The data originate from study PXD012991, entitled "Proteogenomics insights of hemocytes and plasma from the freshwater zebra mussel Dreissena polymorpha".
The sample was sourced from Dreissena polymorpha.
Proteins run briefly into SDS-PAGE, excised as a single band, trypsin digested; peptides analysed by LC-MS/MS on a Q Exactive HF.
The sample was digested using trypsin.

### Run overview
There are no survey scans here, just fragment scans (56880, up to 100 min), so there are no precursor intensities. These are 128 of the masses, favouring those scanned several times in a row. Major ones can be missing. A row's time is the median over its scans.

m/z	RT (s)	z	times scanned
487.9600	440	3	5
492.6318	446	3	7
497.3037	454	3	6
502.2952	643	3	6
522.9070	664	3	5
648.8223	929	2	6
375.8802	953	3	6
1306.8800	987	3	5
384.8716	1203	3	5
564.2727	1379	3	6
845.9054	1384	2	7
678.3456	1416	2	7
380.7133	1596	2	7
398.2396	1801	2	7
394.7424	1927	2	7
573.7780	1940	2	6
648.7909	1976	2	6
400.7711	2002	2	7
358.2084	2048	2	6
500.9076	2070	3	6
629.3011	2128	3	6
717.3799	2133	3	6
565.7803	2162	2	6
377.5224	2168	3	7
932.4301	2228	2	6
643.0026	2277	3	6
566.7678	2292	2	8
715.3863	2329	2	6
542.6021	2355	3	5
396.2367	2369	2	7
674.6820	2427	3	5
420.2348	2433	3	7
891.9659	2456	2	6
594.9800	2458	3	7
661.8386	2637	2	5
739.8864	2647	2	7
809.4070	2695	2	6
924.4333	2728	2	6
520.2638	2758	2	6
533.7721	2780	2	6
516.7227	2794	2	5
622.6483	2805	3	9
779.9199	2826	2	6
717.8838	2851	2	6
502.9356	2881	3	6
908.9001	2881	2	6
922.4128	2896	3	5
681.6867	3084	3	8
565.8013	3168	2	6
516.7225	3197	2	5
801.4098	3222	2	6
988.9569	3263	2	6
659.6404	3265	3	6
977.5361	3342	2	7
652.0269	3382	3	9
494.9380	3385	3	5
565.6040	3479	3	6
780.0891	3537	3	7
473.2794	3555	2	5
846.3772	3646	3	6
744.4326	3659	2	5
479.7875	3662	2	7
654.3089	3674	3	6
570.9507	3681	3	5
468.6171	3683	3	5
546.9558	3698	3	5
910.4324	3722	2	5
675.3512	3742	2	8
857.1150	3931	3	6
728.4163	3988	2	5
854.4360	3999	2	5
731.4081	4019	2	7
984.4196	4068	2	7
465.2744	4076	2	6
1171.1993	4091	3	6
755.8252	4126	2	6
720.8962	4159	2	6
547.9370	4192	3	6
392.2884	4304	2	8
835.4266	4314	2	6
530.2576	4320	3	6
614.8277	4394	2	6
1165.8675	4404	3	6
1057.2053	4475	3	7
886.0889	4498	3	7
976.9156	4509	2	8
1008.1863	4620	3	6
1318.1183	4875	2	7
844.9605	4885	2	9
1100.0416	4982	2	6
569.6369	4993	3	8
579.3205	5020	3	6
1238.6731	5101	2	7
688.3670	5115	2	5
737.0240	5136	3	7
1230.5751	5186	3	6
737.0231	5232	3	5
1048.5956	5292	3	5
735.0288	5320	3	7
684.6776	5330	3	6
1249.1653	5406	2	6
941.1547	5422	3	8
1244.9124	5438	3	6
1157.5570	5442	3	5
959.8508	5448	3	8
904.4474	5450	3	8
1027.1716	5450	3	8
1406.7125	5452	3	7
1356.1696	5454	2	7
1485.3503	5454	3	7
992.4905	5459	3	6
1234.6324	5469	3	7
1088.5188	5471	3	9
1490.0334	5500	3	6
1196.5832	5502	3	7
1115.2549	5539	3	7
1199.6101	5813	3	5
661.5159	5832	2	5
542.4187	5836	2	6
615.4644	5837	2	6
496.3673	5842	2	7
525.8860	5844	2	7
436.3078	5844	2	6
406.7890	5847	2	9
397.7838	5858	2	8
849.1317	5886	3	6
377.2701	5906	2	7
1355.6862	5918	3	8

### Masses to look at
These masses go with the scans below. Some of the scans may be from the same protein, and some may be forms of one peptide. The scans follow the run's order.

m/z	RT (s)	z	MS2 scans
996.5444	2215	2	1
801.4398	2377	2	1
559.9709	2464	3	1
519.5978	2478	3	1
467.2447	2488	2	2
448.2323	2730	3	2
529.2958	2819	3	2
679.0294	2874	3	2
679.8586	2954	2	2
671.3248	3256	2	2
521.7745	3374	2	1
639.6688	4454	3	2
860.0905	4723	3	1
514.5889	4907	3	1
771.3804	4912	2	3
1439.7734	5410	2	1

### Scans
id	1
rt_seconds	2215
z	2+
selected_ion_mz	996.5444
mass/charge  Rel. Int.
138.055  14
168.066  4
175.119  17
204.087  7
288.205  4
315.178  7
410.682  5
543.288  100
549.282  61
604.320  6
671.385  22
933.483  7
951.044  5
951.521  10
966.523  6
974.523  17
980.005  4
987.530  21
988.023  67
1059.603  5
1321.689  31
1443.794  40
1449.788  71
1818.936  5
Assigned peaks: 175.119 = y1 | 288.205 = y2 | 315.178 = b3 | 543.288 = b5 | 549.282 = y4 | 671.385 = b6 | 933.483 = y8 | 987.530 = precursor-H2O++ | 988.023 = precursor-NH3++ | 1059.603 = b9 | 1321.689 = y11 | 1443.794 = b13 | 1449.788 = y12
Sequence: TGRLDKPYKGVIDC(cam)TLR [90%]
Protein: ADP/ATP translocase (DPMN_023716, A0A9D4RBM8)

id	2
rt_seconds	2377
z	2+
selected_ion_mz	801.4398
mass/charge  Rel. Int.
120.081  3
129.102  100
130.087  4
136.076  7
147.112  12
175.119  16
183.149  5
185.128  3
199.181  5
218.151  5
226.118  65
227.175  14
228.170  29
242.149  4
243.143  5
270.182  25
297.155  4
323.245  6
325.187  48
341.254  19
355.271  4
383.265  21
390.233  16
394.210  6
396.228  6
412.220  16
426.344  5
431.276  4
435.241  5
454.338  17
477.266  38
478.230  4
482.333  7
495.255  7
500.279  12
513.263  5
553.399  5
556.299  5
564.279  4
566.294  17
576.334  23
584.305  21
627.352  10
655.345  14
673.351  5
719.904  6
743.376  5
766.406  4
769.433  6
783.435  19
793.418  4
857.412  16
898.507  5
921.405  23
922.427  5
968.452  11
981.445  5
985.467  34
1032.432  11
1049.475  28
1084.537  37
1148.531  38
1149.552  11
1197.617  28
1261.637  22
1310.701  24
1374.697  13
Assigned peaks: 175.119 = y1 | 228.170 = b2 | 323.245 = b3-H2O | 341.254 = b3 | 355.271 = int(KLL) | 426.344 = a4 | 435.241 = y3 | 454.338 = b4 | 500.279 = y4-CH4SO | 553.399 = b5 | 564.279 = y4 | 743.376 = y12-NH3++ | 769.433 = precursor-CH4SO++ | 857.412 = y7-CH4SO | 921.405 = y7 | 985.467 = y8-CH4SO | 1032.432 = y8-NH3 | 1049.475 = y8 | 1084.537 = y9-CH4SO | 1148.531 = y9 | 1197.617 = y10-CH4SO | 1261.637 = y10 | 1310.701 = y11-CH4SO | 1374.697 = y11
Sequence: VKLLVQNQDEM(ox)IR [99%]
Protein: ADP/ATP translocase (DPMN_023716, A0A9D4RBM8)

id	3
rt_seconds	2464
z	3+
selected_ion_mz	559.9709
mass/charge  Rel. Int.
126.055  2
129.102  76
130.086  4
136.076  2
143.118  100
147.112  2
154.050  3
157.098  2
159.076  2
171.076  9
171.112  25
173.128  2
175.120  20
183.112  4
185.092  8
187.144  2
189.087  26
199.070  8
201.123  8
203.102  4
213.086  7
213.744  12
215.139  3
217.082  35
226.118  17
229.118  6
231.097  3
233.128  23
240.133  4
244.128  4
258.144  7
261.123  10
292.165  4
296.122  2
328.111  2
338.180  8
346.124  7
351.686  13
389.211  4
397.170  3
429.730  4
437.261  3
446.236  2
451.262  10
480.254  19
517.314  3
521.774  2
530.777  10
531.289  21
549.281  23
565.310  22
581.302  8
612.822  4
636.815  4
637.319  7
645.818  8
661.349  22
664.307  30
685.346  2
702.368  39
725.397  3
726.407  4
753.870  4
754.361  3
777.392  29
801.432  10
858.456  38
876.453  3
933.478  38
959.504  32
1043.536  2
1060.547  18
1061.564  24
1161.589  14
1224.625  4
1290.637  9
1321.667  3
Against scan 1, the neutral mass is about 314.18 Da lighter. Shared peaks include that scan's y1, y4, y8 and y11.
Assigned peaks: 136.076 = Imm-Y | 175.120 = y1 | 201.123 = a2 | 229.118 = b2 | 429.730 = y7-H2O++ | 446.236 = int(PYKG) | 451.262 = b8++ | 517.314 = int(KPYK) | 531.289 = y9++ | 549.281 = y4 | 565.310 = b10++ | 612.822 = y10++ | 636.815 = b11-NH3++ | 661.349 = y11++ | 664.307 = y5 | 725.397 = y12++ | 777.392 = y6 | 858.456 = y7-H2O | 876.453 = y7 | 933.478 = y8 | 1061.564 = y9 | 1224.625 = y10 | 1321.667 = y11
Sequence: LDKPYKGVIDC(cam)TLR [99%]
Protein: ADP/ATP translocase (DPMN_023716, A0A9D4RBM8)

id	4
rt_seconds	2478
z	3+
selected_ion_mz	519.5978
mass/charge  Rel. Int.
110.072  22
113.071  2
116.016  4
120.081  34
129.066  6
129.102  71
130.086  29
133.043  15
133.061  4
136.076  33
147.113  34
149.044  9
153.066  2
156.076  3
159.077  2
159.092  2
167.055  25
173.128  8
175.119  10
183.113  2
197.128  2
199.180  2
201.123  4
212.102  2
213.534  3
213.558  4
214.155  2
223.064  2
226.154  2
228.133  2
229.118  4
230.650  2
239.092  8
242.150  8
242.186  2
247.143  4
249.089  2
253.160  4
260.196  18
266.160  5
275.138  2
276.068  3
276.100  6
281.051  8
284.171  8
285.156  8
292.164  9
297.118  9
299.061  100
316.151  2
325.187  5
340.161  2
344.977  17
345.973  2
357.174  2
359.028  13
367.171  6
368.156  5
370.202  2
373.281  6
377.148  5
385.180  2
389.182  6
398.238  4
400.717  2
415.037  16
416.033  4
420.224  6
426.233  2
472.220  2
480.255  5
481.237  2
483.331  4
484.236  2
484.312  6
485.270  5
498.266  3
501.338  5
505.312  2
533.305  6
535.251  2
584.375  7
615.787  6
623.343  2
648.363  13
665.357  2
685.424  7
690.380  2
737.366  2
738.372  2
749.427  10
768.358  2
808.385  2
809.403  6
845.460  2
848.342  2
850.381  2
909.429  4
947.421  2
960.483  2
Assigned peaks: 129.102 = y1-H2O | 130.086 = y1-NH3 | 133.043 = Imm-C(cam) | 136.076 = Imm-Y | 147.113 = y1 | 242.150 = int(GAI) | 242.186 = y2-H2O | 260.196 = y2 | 275.138 = b2-NH3 | 292.164 = b2 | 357.174 = int(GAID) | 373.281 = y3 | 377.148 = int(TM(ox)Q) | 389.182 = int(M(ox)QI) | 420.224 = b4 | 483.331 = y4-H2O | 484.312 = y4-NH3 | 498.266 = precursor-CH4SO+++ | 501.338 = y4 | 505.312 = a5 | 533.305 = b5 | 584.375 = y5-CH4SO | 685.424 = y6-CH4SO | 749.427 = y6 | 960.483 = y8-CH4SO
Sequence: YKGAIDC(cam)TM(ox)QILK [99%]
Protein: ADP/ATP translocase (DPMN_023716, A0A9D4RBM8)

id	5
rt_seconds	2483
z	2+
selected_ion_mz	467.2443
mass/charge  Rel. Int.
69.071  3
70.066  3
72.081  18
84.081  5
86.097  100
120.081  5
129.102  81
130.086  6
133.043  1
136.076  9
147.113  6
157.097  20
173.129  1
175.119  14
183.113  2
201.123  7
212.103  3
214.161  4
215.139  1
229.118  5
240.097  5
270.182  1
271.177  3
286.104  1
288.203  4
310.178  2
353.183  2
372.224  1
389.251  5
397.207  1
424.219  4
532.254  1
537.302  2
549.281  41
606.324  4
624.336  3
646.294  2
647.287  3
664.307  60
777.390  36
Compared with scan 3, the neutral mass is about 744.42 Da lighter. Recurring here: scan 3's y1, y4, y5 and y6.
Assigned peaks: 72.081 = Imm-V | 86.097 = Imm-L/I | 129.102 = a2 | 133.043 = Imm-C(cam) | 157.097 = b2 | 175.119 = y1 | 201.123 = int(ID-CO) | 215.139 = int(TL) | 229.118 = int(ID) | 270.182 = b3 | 271.177 = y2-NH3 | 288.203 = y2 | 372.224 = y3-NH3 | 389.251 = y3 | 532.254 = y4-NH3 | 549.281 = y4 | 647.287 = y5-NH3 | 664.307 = y5 | 777.390 = y6
Sequence: GVIDC(cam)TLR [99%]
Protein: ADP/ATP translocase (DPMN_023716, A0A9D4RBM8)

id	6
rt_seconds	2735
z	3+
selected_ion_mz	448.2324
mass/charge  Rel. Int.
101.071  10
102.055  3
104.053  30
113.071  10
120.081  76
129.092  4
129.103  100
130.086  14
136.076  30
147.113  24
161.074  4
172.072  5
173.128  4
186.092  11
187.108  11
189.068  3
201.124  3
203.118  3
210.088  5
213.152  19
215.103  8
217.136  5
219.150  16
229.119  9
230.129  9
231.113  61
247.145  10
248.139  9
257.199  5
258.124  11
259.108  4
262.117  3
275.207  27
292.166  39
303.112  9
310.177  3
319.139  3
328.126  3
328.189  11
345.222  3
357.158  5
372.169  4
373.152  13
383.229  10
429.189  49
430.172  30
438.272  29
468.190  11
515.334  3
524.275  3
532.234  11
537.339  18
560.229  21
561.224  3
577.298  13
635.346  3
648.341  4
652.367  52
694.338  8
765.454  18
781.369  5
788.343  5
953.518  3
Assigned peaks: 101.071 = a1 | 104.053 = Imm-M | 120.081 = Imm-F | 129.103 = y1-H2O | 130.086 = y1-NH3 | 136.076 = Imm-Y | 147.113 = y1 | 161.074 = int(GM-CO) | 172.072 = int(NG) | 187.108 = int(DV-CO) | 189.068 = int(GM) | 201.124 = int(ID-CO) | 215.103 = int(DV) | 229.119 = int(ID) | 248.139 = a2 | 257.199 = y2-H2O | 258.124 = b2-H2O | 259.108 = b2-NH3 | 262.117 = int(FN) | 275.207 = y2 | 292.166 = int(YK) | 303.112 = int(NGM) | 319.139 = int(FNG) | 328.189 = int(IDV) | 372.169 = b3-H2O | 373.152 = b3-NH3 | 383.229 = y6++ | 429.189 = b4-H2O | 430.172 = b4-NH3 | 438.272 = y3 | 537.339 = y4 | 560.229 = b5-H2O | 635.346 = y5-NH3 | 652.367 = y5 | 765.454 = y6 | 788.343 = b7-H2O | 953.518 = y8
Sequence: QFNGMIDVYKK [99%]
Protein: ADP/ATP translocase (DPMN_023716, A0A9D4RBM8)

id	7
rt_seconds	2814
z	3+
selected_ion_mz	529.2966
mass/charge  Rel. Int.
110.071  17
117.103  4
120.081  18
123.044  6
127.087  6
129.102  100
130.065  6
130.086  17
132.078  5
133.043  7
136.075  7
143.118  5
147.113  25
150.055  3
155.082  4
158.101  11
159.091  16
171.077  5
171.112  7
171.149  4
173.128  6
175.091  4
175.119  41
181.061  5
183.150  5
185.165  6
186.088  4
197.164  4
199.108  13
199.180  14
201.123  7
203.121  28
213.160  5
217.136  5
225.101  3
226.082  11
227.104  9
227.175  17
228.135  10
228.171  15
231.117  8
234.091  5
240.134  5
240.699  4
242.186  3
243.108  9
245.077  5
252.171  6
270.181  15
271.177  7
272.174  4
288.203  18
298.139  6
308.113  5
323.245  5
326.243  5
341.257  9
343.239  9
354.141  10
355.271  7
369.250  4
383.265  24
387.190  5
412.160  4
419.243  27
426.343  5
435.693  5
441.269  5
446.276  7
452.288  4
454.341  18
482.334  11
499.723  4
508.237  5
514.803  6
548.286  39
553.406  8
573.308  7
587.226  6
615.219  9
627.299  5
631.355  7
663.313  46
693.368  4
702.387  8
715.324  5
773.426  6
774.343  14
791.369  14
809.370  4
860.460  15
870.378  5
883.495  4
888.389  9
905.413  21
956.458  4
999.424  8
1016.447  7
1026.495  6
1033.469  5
Relative to scan 2, the neutral mass is about 16.00 Da lighter. Recurring here: scan 2's b2, b3, b4, b5 and y1. Shifted by that mass: scan 2's y3 to 419.243, y4 to 548.286, y7 to 905.413, y8 to 1033.469.
Assigned peaks: 175.119 = y1 | 228.171 = b2 | 271.177 = y2-NH3 | 288.203 = y2 | 323.245 = b3-H2O | 326.243 = int(LLV) | 341.257 = b3 | 355.271 = int(KLL) | 419.243 = y3 | 426.343 = a4 | 454.341 = b4 | 508.237 = y8-H2O++ | 548.286 = y4 | 553.406 = b5 | 663.313 = y5 | 774.343 = y6-NH3 | 791.369 = y6 | 888.389 = y7-NH3 | 905.413 = y7 | 1016.447 = y8-NH3 | 1033.469 = y8
Sequence: VKLLVQNQDEMIR [99%]
Protein: ADP/ATP translocase (DPMN_023716, A0A9D4RBM8)
Likely interfering peptide: C(cam)TTDHISAAGQWLK, charge 3, m/z 529.92; its peaks: 147.113 = y1 | 446.276 = y3 | 615.219 = b5 | 631.355 = y5 | 773.426 = y7 | 860.460 = y8

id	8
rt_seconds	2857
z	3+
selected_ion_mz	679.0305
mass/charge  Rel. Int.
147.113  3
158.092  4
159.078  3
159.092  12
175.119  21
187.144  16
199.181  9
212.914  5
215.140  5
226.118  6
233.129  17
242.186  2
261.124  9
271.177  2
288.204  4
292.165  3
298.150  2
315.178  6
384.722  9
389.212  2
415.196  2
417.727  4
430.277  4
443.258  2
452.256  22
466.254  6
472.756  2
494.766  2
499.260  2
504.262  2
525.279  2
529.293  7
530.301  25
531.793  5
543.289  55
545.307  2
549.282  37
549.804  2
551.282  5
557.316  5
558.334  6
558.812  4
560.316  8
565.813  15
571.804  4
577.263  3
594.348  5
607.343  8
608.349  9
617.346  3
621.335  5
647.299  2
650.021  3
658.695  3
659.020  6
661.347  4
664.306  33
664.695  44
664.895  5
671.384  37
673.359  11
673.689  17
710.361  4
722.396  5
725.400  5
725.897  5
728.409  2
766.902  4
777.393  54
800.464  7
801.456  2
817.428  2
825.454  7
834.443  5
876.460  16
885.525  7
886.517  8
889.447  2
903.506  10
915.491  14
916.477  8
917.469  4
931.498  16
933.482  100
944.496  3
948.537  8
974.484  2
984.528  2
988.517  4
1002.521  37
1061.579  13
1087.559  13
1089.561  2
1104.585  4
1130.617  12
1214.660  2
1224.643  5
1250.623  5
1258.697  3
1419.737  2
Compared with scan 1, this peptide measures about 43.00 Da heavier. The peaks in common include that scan's b3, b5, b6, y1, y2, y4 and y8.
Assigned peaks: 158.092 = b3++ | 159.078 = b2 | 175.119 = y1 | 187.144 = int(TL-CO) | 215.140 = int(TL) | 233.129 = int(PY-CO) | 261.124 = int(PY) | 271.177 = y2-NH3 | 288.204 = y2 | 298.150 = b3-NH3 | 315.178 = b3 | 384.722 = b7++ | 466.254 = b8++ | 525.279 = b5-H2O | 543.289 = b5 | 549.282 = y4 | 560.316 = int(KPYK(carb)) | 571.804 = b10-NH3++ | 621.335 = b11-NH3++ | 664.306 = y5 | 671.384 = b6 | 673.359 = precursor-NH3+++ | 673.689 = precursor-NH3+++ M+1 | 777.393 = y6 | 876.460 = y7 | 903.506 = a8 | 931.498 = b8 | 933.482 = y8 | 1087.559 = y9-NH3 | 1104.585 = y9 | 1250.623 = y10-NH3 | 1258.697 = b11
Sequence: TGRLDKPYK(carb)GVIDC(cam)TLR [90%]
Protein: ADP/ATP translocase (DPMN_023716, A0A9D4RBM8)

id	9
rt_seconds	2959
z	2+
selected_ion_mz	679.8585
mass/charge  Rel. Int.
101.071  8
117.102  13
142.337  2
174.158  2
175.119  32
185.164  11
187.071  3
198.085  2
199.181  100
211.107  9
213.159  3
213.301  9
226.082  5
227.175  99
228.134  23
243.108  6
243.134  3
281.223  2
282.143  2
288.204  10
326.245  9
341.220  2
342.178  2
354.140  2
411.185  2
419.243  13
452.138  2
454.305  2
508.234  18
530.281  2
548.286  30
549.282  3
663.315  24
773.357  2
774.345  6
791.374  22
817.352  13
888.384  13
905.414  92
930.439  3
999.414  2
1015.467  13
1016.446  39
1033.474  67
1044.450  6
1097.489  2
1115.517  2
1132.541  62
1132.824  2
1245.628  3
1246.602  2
Relative to scan 7, the neutral mass is about 227.17 Da lighter. Shared peaks include that scan's y1, y2, y3, y4, y5, y6, y7 and y8. Moved by the same mass: scan 7's b4 to 227.175 (b2 here), b5 to 326.245 (b3 here).
Assigned peaks: 101.071 = Imm-Q | 175.119 = y1 | 185.164 = int(LV-CO) | 199.181 = a2 | 213.159 = int(LV) | 227.175 = b2 | 228.134 = int(VQ) | 243.108 = int(QN) | 288.204 = y2 | 326.245 = b3 | 341.220 = int(LVQ) | 342.178 = int(VQN) | 419.243 = y3 | 454.305 = b4 | 508.234 = y8-H2O++ | 530.281 = y4-H2O | 548.286 = y4 | 663.315 = y5 | 773.357 = y6-H2O | 774.345 = y6-NH3 | 791.374 = y6 | 888.384 = y7-NH3 | 905.414 = y7 | 1015.467 = y8-H2O | 1016.446 = y8-NH3 | 1033.474 = y8 | 1115.517 = y9-NH3 | 1132.541 = y9 | 1245.628 = y10
Sequence: LLVQNQDEMIR [99%]
Protein: ADP/ATP translocase (DPMN_023716, A0A9D4RBM8)

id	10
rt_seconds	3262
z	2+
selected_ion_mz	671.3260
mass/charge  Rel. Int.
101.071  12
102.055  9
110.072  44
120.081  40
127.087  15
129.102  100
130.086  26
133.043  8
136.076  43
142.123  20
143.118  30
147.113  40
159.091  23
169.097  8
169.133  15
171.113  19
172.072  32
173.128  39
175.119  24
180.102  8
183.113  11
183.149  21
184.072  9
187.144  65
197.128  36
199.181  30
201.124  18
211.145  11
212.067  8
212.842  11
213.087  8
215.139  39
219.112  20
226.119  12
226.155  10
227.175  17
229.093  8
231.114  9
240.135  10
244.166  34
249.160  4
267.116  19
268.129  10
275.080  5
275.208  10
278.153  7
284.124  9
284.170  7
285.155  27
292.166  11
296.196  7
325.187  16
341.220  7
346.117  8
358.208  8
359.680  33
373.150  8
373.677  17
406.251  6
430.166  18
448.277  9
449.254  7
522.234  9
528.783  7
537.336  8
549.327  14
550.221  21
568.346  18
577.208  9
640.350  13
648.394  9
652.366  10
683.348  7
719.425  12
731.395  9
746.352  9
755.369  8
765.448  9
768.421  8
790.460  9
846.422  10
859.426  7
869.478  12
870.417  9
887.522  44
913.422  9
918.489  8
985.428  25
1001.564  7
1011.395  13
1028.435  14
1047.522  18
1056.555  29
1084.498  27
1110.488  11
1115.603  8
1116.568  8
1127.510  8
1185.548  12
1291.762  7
Relative to scan 6, this peptide measures about 1.04 Da lighter. Shared peaks include scan 6's y1, y2, y4, y5 and y6.
Assigned peaks: 101.071 = Imm-Q | 120.081 = Imm-F | 129.102 = y1-H2O | 130.086 = y1-NH3 | 136.076 = Imm-Y | 147.113 = y1 | 231.114 = a2 | 275.208 = y2 | 373.150 = b3 | 537.336 = y4 | 577.208 = b5 | 652.366 = y5 | 765.448 = y6
Sequence: (pyro)-QFNGM(ox)IDVYKK [90%]
Protein: ADP/ATP translocase (DPMN_023716, A0A9D4RBM8)

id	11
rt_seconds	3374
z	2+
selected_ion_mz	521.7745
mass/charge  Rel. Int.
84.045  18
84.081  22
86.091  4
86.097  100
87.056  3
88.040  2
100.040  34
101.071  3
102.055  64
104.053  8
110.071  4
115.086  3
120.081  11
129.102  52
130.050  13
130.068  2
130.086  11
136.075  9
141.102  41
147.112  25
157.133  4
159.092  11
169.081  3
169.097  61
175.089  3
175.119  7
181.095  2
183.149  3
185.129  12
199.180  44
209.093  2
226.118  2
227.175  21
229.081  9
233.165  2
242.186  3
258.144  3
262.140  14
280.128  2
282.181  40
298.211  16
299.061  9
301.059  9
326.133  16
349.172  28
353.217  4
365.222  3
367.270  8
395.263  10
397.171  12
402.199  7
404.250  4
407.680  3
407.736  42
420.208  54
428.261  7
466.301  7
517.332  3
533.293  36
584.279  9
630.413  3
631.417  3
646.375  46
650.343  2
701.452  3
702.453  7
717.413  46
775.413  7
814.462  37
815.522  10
Assigned peaks: 84.045 = Imm-E-H2O | 84.081 = Imm-K-NH3 | 86.097 = Imm-L/I | 88.040 = Imm-D | 100.040 = b1 | 102.055 = Imm-E | 129.102 = y1-H2O | 130.086 = y1-NH3 | 141.102 = int(PA-CO) | 147.112 = y1 | 157.133 = int(AL-CO) | 169.097 = int(PA) | 185.129 = int(AL) | 229.081 = b2 | 258.144 = y5-H2O++ | 262.140 = y2 | 282.181 = int(PAL) | 298.211 = int(ALI) | 326.133 = b3 | 349.172 = y3 | 395.263 = int(PALI) | 397.171 = b4 | 402.199 = y4-H2O | 407.736 = y8++ | 420.208 = y4 | 466.301 = int(PALIA) | 533.293 = y5 | 646.375 = y6 | 717.413 = y7 | 814.462 = y8
Sequence: (ac)-GEPALIASDK [99%]
Protein: ADP/ATP translocase (DPMN_023716, A0A9D4RBM8)
Likely interfering peptide: LLLALIKEK, charge 2, m/z 520.86; its peaks: 227.175 = b2 | 404.250 = y3 | 517.332 = y4 | 630.413 = y5 | 701.452 = y6

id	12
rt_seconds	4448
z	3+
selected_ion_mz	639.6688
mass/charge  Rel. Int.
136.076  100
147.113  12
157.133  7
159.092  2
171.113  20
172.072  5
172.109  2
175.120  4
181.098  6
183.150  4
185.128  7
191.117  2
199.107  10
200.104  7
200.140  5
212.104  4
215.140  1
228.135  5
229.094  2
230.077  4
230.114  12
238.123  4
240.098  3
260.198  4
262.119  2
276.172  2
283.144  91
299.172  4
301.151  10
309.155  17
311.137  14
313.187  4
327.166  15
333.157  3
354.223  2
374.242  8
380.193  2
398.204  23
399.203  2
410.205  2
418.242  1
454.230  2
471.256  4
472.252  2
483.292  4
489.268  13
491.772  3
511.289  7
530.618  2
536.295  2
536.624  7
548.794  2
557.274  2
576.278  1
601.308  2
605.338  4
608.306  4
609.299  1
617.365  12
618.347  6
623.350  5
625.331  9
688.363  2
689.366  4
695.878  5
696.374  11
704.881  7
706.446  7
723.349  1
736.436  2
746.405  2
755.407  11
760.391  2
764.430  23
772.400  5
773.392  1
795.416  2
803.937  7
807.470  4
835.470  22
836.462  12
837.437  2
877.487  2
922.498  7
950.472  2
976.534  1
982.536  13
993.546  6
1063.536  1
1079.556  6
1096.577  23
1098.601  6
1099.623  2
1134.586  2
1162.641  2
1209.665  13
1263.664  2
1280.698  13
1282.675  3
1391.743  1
Assigned peaks: 136.076 = Imm-Y | 147.113 = y1 | 157.133 = int(AL-CO) | 171.113 = int(PT-CO) | 172.109 = int(QA-CO) | 181.098 = int(PT-H2O) | 185.128 = int(AL) | 199.107 = int(PT) | 200.104 = int(QA) | 200.140 = int(LN-CO) | 212.104 = int(TQ-H2O) | 228.135 = int(LN) | 230.077 = int(DN) | 230.114 = int(TQ) | 260.198 = y2 | 262.119 = int(NF) | 276.172 = int(FK) | 283.144 = a2 | 299.172 = int(ALN) | 301.151 = int(TQA) | 309.155 = int(PTQ-H2O) | 311.137 = b2 | 313.187 = int(QAL) | 327.166 = int(PTQ) | 333.157 = int(NFA) | 374.242 = y3 | 380.193 = a3 | 398.204 = int(PTQA) | 418.242 = y7++ | 471.256 = y4-H2O | 489.268 = y4 | 491.772 = y8++ | 511.289 = int(PTQAL) | 536.295 = y14+++ | 548.794 = y9++ | 605.338 = y10++ | 617.365 = y5 | 625.331 = int(PTQALN) | 695.878 = y12-H2O++ | 696.374 = y12-NH3++ | 704.881 = y12++ | 755.407 = y13++ | 764.430 = y6 | 795.416 = y14-NH3++ | 803.937 = y14++ | 835.470 = y7 | 982.536 = y8 | 1079.556 = y9-NH3 | 1096.577 = y9 | 1209.665 = y10 | 1263.664 = y11-NH3 | 1280.698 = y11 | 1391.743 = y12-NH3
Sequence: YFPTQALNFAFKDNIK [98%]
Protein: ADP/ATP translocase (DPMN_023716, A0A9D4RBM8)

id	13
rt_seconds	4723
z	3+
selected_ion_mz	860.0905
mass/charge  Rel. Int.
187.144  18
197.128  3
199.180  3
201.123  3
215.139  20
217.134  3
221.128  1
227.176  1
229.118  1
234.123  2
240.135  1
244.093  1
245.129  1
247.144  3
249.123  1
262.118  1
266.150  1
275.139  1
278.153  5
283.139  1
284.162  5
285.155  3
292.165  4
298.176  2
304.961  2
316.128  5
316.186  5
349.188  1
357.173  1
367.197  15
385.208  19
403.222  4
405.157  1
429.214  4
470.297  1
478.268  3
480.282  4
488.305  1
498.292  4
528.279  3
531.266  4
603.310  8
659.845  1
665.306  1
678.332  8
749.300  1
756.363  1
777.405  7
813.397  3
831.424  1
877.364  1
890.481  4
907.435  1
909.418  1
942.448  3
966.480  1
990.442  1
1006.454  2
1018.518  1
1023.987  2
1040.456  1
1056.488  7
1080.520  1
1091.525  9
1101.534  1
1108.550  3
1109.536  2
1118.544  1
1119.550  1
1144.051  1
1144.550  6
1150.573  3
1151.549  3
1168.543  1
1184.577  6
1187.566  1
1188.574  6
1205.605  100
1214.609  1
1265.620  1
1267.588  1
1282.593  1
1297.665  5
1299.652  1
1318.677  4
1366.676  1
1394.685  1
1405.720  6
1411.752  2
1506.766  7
Assigned peaks: 275.139 = b2-NH3 | 278.153 = y2 | 292.165 = b2 | 349.188 = b3 | 478.268 = y4 | 813.397 = y7 | 909.418 = b8 | 942.448 = y8 | 1040.456 = b9 | 1056.488 = y9 | 1144.051 = y20++ | 1184.577 = y10 | 1297.665 = y11 | 1394.685 = b12
Sequence: YKGAIDC(cam)TMQILKNEGFMSLMK [90%]
Protein: ADP/ATP translocase (DPMN_023716, A0A9D4RBM8)

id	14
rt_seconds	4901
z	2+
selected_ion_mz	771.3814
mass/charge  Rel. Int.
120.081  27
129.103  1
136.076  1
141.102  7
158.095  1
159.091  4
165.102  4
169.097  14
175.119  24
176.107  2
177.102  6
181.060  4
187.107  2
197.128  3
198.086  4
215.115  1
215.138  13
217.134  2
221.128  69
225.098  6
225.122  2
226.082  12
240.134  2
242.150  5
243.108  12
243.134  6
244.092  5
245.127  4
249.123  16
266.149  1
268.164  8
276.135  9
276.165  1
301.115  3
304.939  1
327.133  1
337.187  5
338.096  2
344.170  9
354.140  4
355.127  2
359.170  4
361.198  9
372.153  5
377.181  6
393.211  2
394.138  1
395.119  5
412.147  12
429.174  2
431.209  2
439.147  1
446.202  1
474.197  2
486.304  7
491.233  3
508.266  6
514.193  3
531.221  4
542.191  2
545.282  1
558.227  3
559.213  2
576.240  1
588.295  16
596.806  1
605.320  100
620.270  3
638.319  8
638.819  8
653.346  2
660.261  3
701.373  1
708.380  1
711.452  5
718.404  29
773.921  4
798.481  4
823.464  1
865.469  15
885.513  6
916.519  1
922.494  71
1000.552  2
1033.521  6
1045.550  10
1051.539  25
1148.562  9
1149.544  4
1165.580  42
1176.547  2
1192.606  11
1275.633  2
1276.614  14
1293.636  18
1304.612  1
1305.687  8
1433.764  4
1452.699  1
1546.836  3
Assigned peaks: 120.081 = Imm-F | 158.095 = y1-NH3 | 159.091 = Imm-W | 175.119 = y1 | 215.115 = int(QN-CO) | 217.134 = int(PF-CO) | 221.128 = a2 | 226.082 = int(NE-H2O) | 243.108 = int(QN) | 244.092 = int(NE) | 245.127 = int(PF) | 249.123 = b2 | 276.135 = int(FQ) | 301.115 = int(NEG) | 344.170 = y2-NH3 | 354.140 = int(QNE-H2O) | 359.170 = b3-H2O | 361.198 = y2 | 372.153 = int(QNE) | 377.181 = b3 | 429.174 = int(QNEG) | 431.209 = int(PFW) | 474.197 = b4-NH3 | 508.266 = y3 | 588.295 = y4-NH3 | 605.320 = y4 | 620.270 = b5 | 638.319 = y10-H2O++ | 638.819 = y10-H2O++ M+1 | 660.261 = b6-NH3 | 701.373 = y5-NH3 | 718.404 = y5 | 865.469 = y6 | 922.494 = y7 | 1033.521 = y8-H2O | 1051.539 = y8 | 1148.562 = y9-NH3 | 1165.580 = y9 | 1275.633 = y10-H2O | 1276.614 = y10-NH3 | 1293.636 = y10
Sequence: TFQNEGFLPFWR [99%]
Protein: ADP/ATP translocase (DPMN_023716, A0A9D4RBM8)

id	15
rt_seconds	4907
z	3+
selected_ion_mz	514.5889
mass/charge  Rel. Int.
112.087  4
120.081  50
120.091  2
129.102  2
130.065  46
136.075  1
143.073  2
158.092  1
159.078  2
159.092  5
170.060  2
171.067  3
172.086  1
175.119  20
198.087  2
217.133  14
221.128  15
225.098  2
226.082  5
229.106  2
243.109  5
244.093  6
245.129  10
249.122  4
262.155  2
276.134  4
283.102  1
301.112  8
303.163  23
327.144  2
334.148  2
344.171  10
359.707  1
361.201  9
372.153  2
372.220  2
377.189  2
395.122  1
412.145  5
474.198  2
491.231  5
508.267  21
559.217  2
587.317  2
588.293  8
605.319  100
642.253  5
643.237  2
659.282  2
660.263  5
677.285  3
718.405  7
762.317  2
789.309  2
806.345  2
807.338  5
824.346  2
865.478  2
Same neutral mass as scan 14, at another charge and at about the same time. Recurring here: that scan's b2, b3, y1, y2, y3, y4, y5 and y6.
Assigned peaks: 112.087 = Imm-R-NH3 | 120.081 = Imm-F | 158.092 = y1-NH3 | 159.092 = Imm-W | 175.119 = y1 | 217.133 = int(PF-CO) | 221.128 = a2 | 226.082 = int(NE-H2O) | 243.109 = int(QN) | 244.093 = int(NE) | 245.129 = int(PF) | 249.122 = b2 | 276.134 = int(FQ) | 283.102 = int(NEG-H2O) | 301.112 = int(NEG) | 303.163 = y4++ | 344.171 = y2-NH3 | 359.707 = y5++ | 361.201 = y2 | 372.153 = int(QNE) | 377.189 = b3 | 474.198 = b4-NH3 | 491.231 = b4 | 508.267 = y3 | 588.293 = y4-NH3 | 605.319 = y4 | 659.282 = b6-H2O | 660.263 = b6-NH3 | 677.285 = b6 | 718.405 = y5 | 806.345 = b7-H2O | 807.338 = b7-NH3 | 824.346 = b7 | 865.478 = y6
Sequence: TFQNEGFLPFWR [99%]
Protein: ADP/ATP translocase (DPMN_023716, A0A9D4RBM8)

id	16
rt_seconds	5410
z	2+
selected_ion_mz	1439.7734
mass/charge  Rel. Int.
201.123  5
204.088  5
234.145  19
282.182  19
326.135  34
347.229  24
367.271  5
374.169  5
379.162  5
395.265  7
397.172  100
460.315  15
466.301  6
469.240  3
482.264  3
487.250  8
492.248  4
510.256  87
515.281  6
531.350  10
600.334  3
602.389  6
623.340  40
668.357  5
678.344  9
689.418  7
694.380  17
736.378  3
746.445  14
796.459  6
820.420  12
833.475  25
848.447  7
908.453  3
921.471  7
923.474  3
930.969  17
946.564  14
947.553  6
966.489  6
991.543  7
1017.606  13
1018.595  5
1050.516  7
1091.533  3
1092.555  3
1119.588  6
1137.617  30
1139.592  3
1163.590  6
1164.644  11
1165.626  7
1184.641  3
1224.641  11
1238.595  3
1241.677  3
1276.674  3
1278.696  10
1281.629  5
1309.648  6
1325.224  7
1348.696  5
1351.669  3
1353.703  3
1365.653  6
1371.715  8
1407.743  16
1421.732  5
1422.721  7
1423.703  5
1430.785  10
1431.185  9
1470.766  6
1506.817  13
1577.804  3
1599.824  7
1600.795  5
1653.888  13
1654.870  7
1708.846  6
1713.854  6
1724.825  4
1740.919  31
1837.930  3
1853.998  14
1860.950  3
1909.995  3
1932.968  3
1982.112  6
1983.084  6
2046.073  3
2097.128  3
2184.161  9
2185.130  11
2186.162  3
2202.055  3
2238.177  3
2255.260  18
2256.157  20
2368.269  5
Assigned peaks: none made
Sequence: no peptide assigned

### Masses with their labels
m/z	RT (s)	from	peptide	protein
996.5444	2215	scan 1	TGRLDKPYKGVIDC(cam)TLR	ADP/ATP translocase (A0A9D4RBM8)
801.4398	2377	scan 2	VKLLVQNQDEM(ox)IR	ADP/ATP translocase (A0A9D4RBM8)
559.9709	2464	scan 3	LDKPYKGVIDC(cam)TLR	ADP/ATP translocase (A0A9D4RBM8)
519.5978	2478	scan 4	YKGAIDC(cam)TM(ox)QILK	ADP/ATP translocase (A0A9D4RBM8)
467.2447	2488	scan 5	GVIDC(cam)TLR	ADP/ATP translocase (A0A9D4RBM8)
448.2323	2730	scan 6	QFNGMIDVYKK	ADP/ATP translocase (A0A9D4RBM8)
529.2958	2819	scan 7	VKLLVQNQDEMIR	ADP/ATP translocase (A0A9D4RBM8)
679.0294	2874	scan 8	TGRLDKPYK(carb)GVIDC(cam)TLR	ADP/ATP translocase (A0A9D4RBM8)
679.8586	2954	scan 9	LLVQNQDEMIR	ADP/ATP translocase (A0A9D4RBM8)
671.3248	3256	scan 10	(pyro)-QFNGM(ox)IDVYKK	ADP/ATP translocase (A0A9D4RBM8)
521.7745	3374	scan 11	(ac)-GEPALIASDK	ADP/ATP translocase (A0A9D4RBM8)
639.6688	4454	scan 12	YFPTQALNFAFKDNIK	ADP/ATP translocase (A0A9D4RBM8)
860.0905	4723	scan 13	YKGAIDC(cam)TMQILKNEGFMSLMK	ADP/ATP translocase (A0A9D4RBM8)
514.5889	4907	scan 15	TFQNEGFLPFWR	ADP/ATP translocase (A0A9D4RBM8)
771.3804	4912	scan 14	TFQNEGFLPFWR	ADP/ATP translocase (A0A9D4RBM8)
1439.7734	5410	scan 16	unlabelled	-

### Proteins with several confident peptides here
- Scans 1, 2, 3, 4, 5, 6, 7, 8, 9, 10, 11, 12, 13, 14 and 15: 11 peptides of ADP/ATP translocase (DPMN_023716, A0A9D4RBM8). These scans cover residues 2-11, 38-79, 88-103, 160-170 and 254-275 of its 310 residues.